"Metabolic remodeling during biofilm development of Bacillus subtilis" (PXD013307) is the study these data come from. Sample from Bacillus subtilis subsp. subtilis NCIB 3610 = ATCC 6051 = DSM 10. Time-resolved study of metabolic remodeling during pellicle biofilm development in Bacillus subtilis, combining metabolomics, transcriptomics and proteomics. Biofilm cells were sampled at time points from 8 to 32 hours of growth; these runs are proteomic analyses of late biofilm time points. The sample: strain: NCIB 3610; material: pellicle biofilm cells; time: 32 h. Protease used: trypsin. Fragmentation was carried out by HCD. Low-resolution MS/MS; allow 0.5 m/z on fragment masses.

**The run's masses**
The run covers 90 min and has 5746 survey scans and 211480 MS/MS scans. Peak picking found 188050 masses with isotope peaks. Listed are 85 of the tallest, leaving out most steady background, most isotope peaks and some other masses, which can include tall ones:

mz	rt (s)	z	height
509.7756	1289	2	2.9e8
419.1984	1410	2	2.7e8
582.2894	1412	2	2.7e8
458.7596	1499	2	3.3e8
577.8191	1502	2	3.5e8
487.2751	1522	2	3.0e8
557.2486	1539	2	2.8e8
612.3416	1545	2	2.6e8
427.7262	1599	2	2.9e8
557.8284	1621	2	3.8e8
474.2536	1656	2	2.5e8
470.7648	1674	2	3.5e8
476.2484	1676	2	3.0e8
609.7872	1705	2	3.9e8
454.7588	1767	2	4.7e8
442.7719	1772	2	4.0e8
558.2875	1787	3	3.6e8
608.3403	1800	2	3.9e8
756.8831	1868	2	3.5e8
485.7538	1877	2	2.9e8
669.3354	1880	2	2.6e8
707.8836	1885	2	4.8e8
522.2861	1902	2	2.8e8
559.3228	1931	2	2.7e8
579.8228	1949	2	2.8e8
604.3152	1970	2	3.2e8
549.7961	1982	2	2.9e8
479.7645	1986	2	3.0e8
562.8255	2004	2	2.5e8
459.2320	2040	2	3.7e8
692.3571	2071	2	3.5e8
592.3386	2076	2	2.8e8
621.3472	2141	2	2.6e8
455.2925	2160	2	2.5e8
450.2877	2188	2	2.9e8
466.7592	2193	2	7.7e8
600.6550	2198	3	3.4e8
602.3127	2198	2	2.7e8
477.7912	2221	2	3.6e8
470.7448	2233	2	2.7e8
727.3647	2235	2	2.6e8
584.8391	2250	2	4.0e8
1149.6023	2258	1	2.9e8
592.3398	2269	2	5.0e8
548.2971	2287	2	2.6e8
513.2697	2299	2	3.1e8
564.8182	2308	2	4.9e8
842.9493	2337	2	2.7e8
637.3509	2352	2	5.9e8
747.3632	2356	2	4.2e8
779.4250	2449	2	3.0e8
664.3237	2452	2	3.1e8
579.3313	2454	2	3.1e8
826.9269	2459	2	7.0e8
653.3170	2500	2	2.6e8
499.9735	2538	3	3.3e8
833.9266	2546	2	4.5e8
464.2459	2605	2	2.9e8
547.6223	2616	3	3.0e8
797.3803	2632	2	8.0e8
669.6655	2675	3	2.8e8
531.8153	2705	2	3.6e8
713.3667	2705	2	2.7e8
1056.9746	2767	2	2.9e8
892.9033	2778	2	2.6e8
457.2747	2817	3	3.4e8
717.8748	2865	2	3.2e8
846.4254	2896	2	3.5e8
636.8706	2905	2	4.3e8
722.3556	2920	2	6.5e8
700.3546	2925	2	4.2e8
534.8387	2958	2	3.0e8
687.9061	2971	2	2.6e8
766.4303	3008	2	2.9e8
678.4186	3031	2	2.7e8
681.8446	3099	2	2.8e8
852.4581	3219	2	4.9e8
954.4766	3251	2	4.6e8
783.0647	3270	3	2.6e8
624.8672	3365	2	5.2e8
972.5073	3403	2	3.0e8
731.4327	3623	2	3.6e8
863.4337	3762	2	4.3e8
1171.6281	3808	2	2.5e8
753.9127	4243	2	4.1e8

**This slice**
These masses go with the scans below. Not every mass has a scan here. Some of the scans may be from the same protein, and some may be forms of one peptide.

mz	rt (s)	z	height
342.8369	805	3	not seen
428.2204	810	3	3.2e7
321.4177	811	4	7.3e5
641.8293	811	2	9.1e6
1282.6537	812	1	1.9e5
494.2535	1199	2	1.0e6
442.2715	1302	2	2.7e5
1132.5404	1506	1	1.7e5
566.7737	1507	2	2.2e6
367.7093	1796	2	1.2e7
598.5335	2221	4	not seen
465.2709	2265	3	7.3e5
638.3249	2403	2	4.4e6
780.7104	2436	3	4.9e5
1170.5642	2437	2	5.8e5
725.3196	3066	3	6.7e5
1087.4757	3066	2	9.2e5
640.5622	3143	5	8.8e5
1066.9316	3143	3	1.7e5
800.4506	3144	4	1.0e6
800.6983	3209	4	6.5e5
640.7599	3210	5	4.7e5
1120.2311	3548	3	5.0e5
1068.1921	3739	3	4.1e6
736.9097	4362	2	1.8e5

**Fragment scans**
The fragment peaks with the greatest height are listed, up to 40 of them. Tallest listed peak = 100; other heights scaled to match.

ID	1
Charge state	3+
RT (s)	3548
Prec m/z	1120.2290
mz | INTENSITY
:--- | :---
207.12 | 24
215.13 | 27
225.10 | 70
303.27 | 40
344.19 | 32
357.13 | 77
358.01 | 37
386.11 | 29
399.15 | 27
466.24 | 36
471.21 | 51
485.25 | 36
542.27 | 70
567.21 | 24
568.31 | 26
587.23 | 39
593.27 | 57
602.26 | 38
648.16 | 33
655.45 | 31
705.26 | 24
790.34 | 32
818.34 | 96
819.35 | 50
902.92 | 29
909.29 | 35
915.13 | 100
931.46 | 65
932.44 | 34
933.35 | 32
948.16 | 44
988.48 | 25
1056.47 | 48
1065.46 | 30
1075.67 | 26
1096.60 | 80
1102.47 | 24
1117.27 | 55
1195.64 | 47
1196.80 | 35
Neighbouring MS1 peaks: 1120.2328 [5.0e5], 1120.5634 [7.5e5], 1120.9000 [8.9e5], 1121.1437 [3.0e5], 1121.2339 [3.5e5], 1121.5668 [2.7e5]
Annotated peaks:
  357.13 y3
  386.11 b3
  466.24 b8^2
  471.21 y4
  485.25 b4
  542.27 y5
  602.26 b11^2
  648.16 b5
  655.45 y6
  705.26 b6
  818.34 y7 or b7
  915.13 y16^2
  931.46 b8
  932.44 b8 13C
  988.48 b9
  1096.60 y9
  1102.47 b10
  1195.64 y10
  1196.80 y10 13C
Rank 1: RNDVYGILGNTLVDGQNNGYVYDYLANPLK
Est. probability: 99%
Protein: ESX secretion system protein YueB (yueB, O32101)

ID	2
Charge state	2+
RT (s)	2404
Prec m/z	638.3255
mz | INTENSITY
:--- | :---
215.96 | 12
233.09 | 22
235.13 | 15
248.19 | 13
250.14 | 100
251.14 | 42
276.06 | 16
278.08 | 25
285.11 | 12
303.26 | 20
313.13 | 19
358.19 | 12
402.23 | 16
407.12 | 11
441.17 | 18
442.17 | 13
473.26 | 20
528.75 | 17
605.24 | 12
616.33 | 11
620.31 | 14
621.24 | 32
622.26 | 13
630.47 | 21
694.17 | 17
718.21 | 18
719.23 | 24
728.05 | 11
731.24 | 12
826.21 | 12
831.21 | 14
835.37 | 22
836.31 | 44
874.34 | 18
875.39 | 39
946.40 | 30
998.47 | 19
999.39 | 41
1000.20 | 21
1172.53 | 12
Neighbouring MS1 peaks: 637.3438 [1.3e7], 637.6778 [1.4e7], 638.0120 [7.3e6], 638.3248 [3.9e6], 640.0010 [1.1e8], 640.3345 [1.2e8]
Annotated peaks:
  248.19 y2
  313.13 b3-H2O
  402.23 b4
  441.17 b5-H2O
  473.26 y9^2 or y4-NH3
  605.24 y5
  718.21 y6
  874.34 y8
Rank 1: DSQAGVLDELTK
Est. probability: 85%
Protein: ESX secretion system protein YueB (yueB, O32101)

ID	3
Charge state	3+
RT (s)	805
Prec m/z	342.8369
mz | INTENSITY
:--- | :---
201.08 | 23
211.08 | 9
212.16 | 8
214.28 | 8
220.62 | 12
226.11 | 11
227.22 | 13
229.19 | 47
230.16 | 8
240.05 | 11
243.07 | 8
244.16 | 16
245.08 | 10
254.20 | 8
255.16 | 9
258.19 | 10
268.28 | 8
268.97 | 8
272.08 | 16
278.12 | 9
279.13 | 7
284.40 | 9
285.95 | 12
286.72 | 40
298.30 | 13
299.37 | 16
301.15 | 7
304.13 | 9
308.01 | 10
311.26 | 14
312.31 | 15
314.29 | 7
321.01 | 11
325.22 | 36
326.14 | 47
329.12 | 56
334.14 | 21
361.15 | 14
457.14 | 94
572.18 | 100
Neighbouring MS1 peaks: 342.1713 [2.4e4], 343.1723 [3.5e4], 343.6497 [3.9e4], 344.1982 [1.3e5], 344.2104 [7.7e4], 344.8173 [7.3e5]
Annotated peaks: nothing assigned
Rank 1: no confident match

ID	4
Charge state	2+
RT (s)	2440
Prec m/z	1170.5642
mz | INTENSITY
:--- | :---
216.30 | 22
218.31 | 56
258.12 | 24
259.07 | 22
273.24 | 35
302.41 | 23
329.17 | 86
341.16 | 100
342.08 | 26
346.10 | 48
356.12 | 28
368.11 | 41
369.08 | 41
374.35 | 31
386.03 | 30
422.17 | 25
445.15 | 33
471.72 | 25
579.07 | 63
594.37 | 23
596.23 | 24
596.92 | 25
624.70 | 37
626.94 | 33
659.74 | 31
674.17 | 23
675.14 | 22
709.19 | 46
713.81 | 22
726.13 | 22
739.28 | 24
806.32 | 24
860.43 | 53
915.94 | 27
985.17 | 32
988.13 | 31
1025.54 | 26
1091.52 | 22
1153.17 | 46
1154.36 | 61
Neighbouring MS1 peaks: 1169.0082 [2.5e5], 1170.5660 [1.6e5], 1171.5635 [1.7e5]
Annotated peaks:
  216.30 b2
  218.31 y2
  273.24 b3
  346.10 y3
  368.11 b4-H2O
  386.03 b4
  445.15 y4
  596.23 b6-H2O
  624.70 y11^2
  674.17 y6
  860.43 y8
  988.13 y9
  1025.54 y18-H2O^2
Rank 1: QSGIIDYTTNMQQSVNDVQAK
Est. probability: 99%
Protein: ESX secretion system protein YueB (yueB, O32101)

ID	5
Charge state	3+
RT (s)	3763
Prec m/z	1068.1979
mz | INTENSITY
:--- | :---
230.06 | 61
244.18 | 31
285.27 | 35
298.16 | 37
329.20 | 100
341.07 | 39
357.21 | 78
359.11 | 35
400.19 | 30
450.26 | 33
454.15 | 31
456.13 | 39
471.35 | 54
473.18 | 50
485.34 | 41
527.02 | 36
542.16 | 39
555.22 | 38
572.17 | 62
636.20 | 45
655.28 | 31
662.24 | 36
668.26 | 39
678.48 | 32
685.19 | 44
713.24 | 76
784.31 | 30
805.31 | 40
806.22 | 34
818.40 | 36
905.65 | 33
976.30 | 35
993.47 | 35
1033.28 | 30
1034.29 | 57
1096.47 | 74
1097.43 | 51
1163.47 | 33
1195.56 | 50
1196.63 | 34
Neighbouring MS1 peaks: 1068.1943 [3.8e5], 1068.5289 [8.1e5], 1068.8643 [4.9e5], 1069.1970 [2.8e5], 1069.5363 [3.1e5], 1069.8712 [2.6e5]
Relative to scan 1, this peptide measures about 156.09 Da lighter. The peaks in common include scan 1's y3, y4, y5, y6, y9 and y10. Shifted by that mass: that scan's b3 to 230.06 (b2 here), b4 to 329.20 (b3 here).
Annotated peaks:
  230.06 b2
  329.20 b3
  357.21 y3
  471.35 y4
  542.16 y5
  655.28 y6
  662.24 b6
  818.40 y7
  1096.47 y9
  1097.43 y9 13C
  1195.56 y10
  1196.63 y10 13C
Rank 1: NDVYGILGNTLVDGQNNGYVYDYLANPLK
Est. probability: 90%
Protein: ESX secretion system protein YueB (yueB, O32101)

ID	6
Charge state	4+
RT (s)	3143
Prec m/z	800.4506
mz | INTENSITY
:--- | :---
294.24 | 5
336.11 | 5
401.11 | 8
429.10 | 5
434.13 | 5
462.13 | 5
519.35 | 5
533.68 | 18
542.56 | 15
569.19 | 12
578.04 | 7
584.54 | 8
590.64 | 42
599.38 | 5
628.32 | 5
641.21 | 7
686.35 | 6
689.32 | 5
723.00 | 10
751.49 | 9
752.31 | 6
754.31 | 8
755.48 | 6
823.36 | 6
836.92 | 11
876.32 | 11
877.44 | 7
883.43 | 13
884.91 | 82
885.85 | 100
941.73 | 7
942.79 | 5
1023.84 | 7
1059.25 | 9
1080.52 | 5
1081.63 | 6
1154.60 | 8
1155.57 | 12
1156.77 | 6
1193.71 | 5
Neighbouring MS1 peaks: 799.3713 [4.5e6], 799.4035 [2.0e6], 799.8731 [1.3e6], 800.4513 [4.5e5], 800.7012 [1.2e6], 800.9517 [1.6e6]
Annotated peaks:
  401.11 y3
  542.56 b10^2
  590.64 y16^3
  599.38 y5
  641.21 b6
  686.35 y6
  723.00 y12^2
  751.49 y13^2
  754.31 b7
  823.36 y7
  836.92 y15^2
  876.32 y16-NH3^2 or y16-H2O^2
  883.43 b8
  884.91 y16^2
  941.73 y17^2
  1080.52 y9
  1154.60 b11
  1193.71 y10
Rank 1: VRLTNGIEVTAYIPGIGHNLQEHSVVLIR
Est. probability: 99%
Protein: Small ribosomal subunit protein uS12 (rpsL, P21472)

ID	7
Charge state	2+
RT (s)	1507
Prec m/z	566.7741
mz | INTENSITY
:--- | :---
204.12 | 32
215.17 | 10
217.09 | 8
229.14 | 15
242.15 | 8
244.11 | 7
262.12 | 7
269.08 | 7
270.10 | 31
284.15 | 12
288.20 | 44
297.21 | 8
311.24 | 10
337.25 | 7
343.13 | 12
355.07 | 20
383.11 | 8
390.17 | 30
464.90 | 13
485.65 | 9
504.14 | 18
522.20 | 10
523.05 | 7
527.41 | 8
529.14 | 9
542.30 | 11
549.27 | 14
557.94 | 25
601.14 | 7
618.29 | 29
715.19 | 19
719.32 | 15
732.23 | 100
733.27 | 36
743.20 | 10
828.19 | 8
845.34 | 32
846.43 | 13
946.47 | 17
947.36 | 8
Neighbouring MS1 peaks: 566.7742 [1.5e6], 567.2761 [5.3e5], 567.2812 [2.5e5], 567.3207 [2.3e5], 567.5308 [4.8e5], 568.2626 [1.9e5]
Annotated peaks:
  204.12 y2
  270.10 b3-H2O
  288.20 b3
  383.11 b4-H2O
  390.17 y3
  504.14 y4
  557.94 prec-H2O^2
  618.29 y5
  715.19 y6-NH3 or a7
  732.23 y6
  733.27 y6 13C
  743.20 b7
  828.19 y7-NH3
  845.34 y7
  846.43 y7 13C
  946.47 y8
  947.36 y8 13C
Rank 1: ADTLNNNWGK
Est. probability: 99%
Protein: ESX secretion system protein YueB (yueB, O32101)

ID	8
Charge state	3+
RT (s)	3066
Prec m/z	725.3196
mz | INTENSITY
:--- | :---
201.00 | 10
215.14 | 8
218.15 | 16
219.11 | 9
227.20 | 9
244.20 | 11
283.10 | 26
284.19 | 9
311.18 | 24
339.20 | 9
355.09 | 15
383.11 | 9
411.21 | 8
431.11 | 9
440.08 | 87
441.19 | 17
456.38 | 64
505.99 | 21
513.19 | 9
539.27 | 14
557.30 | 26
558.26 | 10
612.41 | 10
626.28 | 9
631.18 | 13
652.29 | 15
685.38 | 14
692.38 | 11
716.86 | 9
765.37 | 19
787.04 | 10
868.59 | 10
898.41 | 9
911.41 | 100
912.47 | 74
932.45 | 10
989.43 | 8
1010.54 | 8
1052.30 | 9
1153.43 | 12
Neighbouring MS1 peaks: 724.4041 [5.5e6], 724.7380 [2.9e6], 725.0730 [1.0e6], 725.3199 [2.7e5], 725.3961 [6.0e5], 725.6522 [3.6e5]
Annotated peaks:
  201.00 a2
  685.38 y12^2
  898.41 y8
Rank 1: NNTMQTDEDINSFIDGMTK
Est. probability: 60%
Protein: ESX secretion system protein YueB (yueB, O32101), if the peptide is right

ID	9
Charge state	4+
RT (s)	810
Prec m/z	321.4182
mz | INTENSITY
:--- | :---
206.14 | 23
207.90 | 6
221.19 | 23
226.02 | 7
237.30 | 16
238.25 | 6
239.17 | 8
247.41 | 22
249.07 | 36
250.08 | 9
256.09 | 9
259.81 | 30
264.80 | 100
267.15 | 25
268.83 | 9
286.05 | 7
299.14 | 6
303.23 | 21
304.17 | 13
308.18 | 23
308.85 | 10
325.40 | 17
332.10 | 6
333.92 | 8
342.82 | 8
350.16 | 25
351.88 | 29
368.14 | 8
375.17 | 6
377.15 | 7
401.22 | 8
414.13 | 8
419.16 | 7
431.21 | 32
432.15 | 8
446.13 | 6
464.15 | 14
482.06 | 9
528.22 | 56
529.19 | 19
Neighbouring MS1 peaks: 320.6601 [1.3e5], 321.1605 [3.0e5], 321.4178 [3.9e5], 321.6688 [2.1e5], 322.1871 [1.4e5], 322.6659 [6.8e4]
Annotated peaks:
  239.17 a2
  249.07 b2-H2O
  264.80 y4^2
  267.15 b2
  303.23 y2
  308.18 y5^2
  350.16 b3-H2O
  351.88 y6^2
  368.14 b3
  401.22 y7^2
  431.21 y3
  432.15 y3 13C
  464.15 b4-H2O
  482.06 b4
  528.22 y4
  529.19 y4 13C
Rank 1: EHTNVSSPQKR
Est. probability: 99%
Protein: Small ribosomal subunit protein uS12 (rpsL, P21472)

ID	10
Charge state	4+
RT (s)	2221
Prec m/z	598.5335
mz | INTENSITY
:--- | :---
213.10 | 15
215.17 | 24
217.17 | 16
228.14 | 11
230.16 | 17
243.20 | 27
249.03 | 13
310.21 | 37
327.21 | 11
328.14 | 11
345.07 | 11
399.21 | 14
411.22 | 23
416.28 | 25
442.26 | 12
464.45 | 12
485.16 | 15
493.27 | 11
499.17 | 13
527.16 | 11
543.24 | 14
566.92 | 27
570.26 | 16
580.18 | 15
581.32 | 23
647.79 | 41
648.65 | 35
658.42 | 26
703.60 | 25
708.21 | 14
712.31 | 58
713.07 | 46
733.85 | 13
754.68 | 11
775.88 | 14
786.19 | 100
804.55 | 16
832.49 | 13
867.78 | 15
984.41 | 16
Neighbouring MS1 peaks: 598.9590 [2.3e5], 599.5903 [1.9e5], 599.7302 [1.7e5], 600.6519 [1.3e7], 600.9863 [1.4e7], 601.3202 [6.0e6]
Annotated peaks:
  213.10 y3^2
  310.21 y2
  708.21 b6-NH3
  984.41 b18^2
Rank 1: SNVNFYTLGSNVENENIADYK
Est. probability: 60%
Protein: Uncharacterized protein (B4122_1232, A0AAP1E701), if the peptide is right

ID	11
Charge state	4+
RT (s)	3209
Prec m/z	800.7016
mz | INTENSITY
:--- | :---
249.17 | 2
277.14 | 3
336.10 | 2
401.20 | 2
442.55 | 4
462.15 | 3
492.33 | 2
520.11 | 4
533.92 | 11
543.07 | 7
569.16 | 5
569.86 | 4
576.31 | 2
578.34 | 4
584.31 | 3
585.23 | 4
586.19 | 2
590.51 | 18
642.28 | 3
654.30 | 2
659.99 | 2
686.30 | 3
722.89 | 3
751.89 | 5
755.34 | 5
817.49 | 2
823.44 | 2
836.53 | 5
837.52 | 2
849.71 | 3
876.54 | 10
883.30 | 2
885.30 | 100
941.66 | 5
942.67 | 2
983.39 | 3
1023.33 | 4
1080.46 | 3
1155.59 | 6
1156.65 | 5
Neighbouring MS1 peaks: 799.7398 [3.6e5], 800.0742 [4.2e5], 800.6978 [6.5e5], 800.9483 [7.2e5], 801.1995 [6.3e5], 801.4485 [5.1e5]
Relative to scan 6, this peptide measures about 1.00 Da heavier. Recurring here: scan 6's y6, y7, y9, y12^2, y15^2, y16^2, y16^3 and y17^2.
Annotated peaks:
  401.20 y3
  492.33 b9^2
  533.92 b10-H2O^2
  578.34 b11^2
  585.23 b5
  586.19 b5 13C
  590.51 y16^3
  642.28 b6
  654.30 y11^2
  686.30 y6
  722.89 y12^2
  755.34 b7
  823.44 y7
  836.53 y15^2
  885.30 y16^2
  941.66 y17^2
  983.39 b9
  1080.46 y9
  1155.59 b11
  1156.65 b11 13C
Rank 1: VRLTN(+0.98)GIEVTAYIPGIGHNLQEHSVVLIR
Est. probability: 85%
Protein: Small ribosomal subunit protein uS12 (rpsL, P21472)

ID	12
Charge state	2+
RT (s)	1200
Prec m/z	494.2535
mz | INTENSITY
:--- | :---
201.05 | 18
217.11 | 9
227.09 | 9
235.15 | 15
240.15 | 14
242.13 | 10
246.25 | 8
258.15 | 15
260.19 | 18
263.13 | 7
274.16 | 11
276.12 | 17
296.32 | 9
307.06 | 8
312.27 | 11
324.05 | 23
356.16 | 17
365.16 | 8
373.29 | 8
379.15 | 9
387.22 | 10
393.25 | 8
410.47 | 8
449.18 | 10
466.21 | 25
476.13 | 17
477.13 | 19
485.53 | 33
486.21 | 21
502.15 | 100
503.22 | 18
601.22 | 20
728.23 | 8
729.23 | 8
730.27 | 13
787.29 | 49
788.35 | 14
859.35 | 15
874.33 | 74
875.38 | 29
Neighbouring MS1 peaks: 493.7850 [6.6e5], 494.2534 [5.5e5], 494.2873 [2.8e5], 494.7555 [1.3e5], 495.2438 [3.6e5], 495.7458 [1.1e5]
Annotated peaks:
  201.05 b2
  240.15 b3-H2O
  258.15 b3
  276.12 y2
  485.53 prec-H2O^2
  486.21 b5
  502.15 y4
  503.22 y4 13C
  601.22 y5
  730.27 y6
  787.29 y7
  788.35 y7 13C
  874.33 y8
  875.38 y8 13C
Rank 1: ISGEVPEEK
Est. probability: 99%
Protein: ESX secretion system protein YueB (yueB, O32101)

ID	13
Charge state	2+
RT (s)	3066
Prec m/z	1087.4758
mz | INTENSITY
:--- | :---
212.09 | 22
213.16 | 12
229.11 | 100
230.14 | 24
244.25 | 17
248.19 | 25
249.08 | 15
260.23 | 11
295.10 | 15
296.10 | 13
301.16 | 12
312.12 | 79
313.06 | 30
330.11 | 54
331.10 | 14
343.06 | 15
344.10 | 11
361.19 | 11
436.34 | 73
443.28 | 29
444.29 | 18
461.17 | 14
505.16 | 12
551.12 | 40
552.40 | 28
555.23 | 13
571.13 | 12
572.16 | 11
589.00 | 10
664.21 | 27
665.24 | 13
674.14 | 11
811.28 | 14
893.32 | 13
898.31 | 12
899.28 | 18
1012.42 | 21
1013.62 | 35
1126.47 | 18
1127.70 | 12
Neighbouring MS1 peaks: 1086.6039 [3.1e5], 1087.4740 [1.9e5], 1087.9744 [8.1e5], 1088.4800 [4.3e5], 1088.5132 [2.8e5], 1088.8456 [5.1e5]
Annotated peaks:
  212.09 b2-NH3
  229.11 b2
  248.19 y2
  312.12 b3-H2O
  330.11 b3
  361.19 y3-H2O
  436.34 y4
  443.28 b4-H2O
  461.17 b4
  551.12 y5
  571.13 b5-H2O
  589.00 b5
  664.21 y6
  665.24 y6 13C
  811.28 y7
  898.31 y8
  1012.42 y9
Rank 1: NNTMQTDEDINSFIDGMTK
Est. probability: 99%
Protein: ESX secretion system protein YueB (yueB, O32101)

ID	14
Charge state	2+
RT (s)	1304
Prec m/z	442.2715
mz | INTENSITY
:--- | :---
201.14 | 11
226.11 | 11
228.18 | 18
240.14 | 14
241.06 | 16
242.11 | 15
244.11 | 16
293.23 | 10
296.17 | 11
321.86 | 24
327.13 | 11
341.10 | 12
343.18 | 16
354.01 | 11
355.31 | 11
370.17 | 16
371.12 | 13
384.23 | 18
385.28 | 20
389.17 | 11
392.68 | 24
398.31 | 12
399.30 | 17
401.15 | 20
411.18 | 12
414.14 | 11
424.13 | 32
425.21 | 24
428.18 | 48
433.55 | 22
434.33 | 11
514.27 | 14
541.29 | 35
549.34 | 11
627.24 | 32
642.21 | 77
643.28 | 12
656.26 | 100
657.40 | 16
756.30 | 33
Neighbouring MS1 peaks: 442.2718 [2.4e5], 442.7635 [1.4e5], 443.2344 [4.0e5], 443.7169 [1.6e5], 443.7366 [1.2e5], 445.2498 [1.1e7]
Annotated peaks:
  228.18 b2
  343.18 b3
  392.68 y7^2
  411.18 y4-NH3
  428.18 y4
  541.29 y5
  656.26 y6
  657.40 y6 13C
Rank 1: VKDLPGVR
Est. probability: 85%
Protein: Small ribosomal subunit protein uS12 (rpsL, P21472)

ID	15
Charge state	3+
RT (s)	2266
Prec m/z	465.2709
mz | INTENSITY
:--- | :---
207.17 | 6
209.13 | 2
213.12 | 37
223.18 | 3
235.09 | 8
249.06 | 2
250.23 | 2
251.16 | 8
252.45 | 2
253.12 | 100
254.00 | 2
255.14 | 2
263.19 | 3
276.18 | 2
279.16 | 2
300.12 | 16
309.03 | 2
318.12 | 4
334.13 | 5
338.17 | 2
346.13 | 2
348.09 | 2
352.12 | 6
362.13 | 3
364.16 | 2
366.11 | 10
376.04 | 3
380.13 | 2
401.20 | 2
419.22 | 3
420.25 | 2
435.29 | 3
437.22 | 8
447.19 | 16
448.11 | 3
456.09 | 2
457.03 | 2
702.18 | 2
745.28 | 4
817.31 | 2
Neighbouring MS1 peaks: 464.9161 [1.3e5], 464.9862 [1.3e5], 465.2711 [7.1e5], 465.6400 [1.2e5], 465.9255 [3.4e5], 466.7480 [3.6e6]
Annotated peaks: nothing assigned
Rank 1: no reliable match

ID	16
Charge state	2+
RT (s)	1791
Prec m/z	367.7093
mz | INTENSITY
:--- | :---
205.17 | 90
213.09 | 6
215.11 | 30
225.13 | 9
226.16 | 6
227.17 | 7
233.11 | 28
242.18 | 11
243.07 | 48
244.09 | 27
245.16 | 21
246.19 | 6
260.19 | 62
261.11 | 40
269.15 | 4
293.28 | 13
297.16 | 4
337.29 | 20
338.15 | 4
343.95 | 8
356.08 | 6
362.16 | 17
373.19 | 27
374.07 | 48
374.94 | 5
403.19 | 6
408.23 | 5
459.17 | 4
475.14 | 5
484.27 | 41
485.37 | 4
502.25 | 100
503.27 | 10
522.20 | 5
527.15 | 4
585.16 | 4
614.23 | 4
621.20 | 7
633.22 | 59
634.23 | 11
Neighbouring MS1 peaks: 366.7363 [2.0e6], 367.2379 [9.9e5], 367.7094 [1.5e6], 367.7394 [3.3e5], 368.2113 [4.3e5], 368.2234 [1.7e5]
Annotated peaks: nothing assigned
Rank 1: unknown

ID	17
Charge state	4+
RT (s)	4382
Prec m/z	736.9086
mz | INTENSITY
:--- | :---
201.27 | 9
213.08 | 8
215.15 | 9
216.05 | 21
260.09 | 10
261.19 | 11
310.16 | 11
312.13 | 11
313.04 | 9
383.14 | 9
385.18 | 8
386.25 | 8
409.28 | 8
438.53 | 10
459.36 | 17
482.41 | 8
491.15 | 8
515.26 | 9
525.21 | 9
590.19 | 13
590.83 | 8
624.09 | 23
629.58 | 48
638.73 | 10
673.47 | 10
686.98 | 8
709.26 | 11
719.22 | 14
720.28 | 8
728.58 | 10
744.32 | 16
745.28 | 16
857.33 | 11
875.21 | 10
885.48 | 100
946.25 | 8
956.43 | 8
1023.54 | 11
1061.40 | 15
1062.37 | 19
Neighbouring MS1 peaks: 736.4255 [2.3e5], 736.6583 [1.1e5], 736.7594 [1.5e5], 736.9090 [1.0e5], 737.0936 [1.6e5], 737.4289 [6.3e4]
Annotated peaks:
  201.27 y3^2
  215.15 b2
  312.13 b3-NH3
  482.41 y4-H2O or b5-NH3
  885.48 y16^2
  1023.54 y18^2
  1061.40 b20^2
  1062.37 b10
Rank 1: LTNGIEVTAYIPGIGHNLQEHSVVLIR picked at isotope +1
Est. probability: 45%
Next best: LTNGIEVTAYIPGIGHN(+0.98)LQEHSVVLIR (15%); LTNGIEVTAYIPGIGHNLQ(+0.98)EHSVVLIR (5%)
Protein: Small ribosomal subunit protein uS12 (rpsL, P21472), if the peptide is right

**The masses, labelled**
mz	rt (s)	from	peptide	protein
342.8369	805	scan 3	no label	-
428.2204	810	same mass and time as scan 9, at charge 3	EHTNVSSPQKR	rpsL
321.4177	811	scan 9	EHTNVSSPQKR	rpsL
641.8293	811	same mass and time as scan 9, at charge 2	EHTNVSSPQKR	rpsL
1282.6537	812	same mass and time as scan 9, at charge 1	EHTNVSSPQKR	rpsL
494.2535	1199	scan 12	ISGEVPEEK	yueB
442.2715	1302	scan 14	VKDLPGVR	rpsL
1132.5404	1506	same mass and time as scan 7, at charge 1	ADTLNNNWGK	yueB
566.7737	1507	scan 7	ADTLNNNWGK	yueB
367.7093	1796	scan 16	no label	-
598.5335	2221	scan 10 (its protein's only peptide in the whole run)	SNVNFYTLGSNVENENIADYK (uncertain)	Uncharacterized protein (A0AAP1E701), if the peptide is right (rests on one peptide)
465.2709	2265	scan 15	no label	-
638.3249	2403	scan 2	DSQAGVLDELTK	yueB
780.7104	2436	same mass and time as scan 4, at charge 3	QSGIIDYTTNMQQSVNDVQAK	yueB
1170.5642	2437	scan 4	QSGIIDYTTNMQQSVNDVQAK	yueB
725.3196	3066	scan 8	NNTMQTDEDINSFIDGMTK (uncertain)	yueB, if the peptide is right
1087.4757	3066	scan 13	NNTMQTDEDINSFIDGMTK	yueB
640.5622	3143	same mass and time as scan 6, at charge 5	VRLTNGIEVTAYIPGIGHNLQEHSVVLIR	rpsL
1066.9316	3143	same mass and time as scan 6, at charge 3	VRLTNGIEVTAYIPGIGHNLQEHSVVLIR	rpsL
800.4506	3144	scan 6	VRLTNGIEVTAYIPGIGHNLQEHSVVLIR	rpsL
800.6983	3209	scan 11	VRLTN(+0.98)GIEVTAYIPGIGHNLQEHSVVLIR	rpsL
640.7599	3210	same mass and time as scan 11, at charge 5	VRLTN(+0.98)GIEVTAYIPGIGHNLQEHSVVLIR	rpsL
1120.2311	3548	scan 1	RNDVYGILGNTLVDGQNNGYVYDYLANPLK	yueB
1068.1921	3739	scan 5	NDVYGILGNTLVDGQNNGYVYDYLANPLK	yueB
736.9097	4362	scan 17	LTNGIEVTAYIPGIGHNLQEHSVVLIR picked at isotope +1 (only a guess)	rpsL, if the peptide is right

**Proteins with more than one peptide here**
- Scans 1, 2, 4, 5, 7, 12 and 13: 7 peptides of ESX secretion system protein YueB (yueB, O32101). These scans cover residues 726-744, 755-766, 824-854 and 863-901 of its 1076 residues. Scan 8 may belong here too.
- Scans 6, 9, 11 and 14: 3 peptides of Small ribosomal subunit protein uS12 (rpsL, P21472). These scans cover residues 34-44, 68-96 and 100-107 of its 138 residues. Scan 17 may belong here too.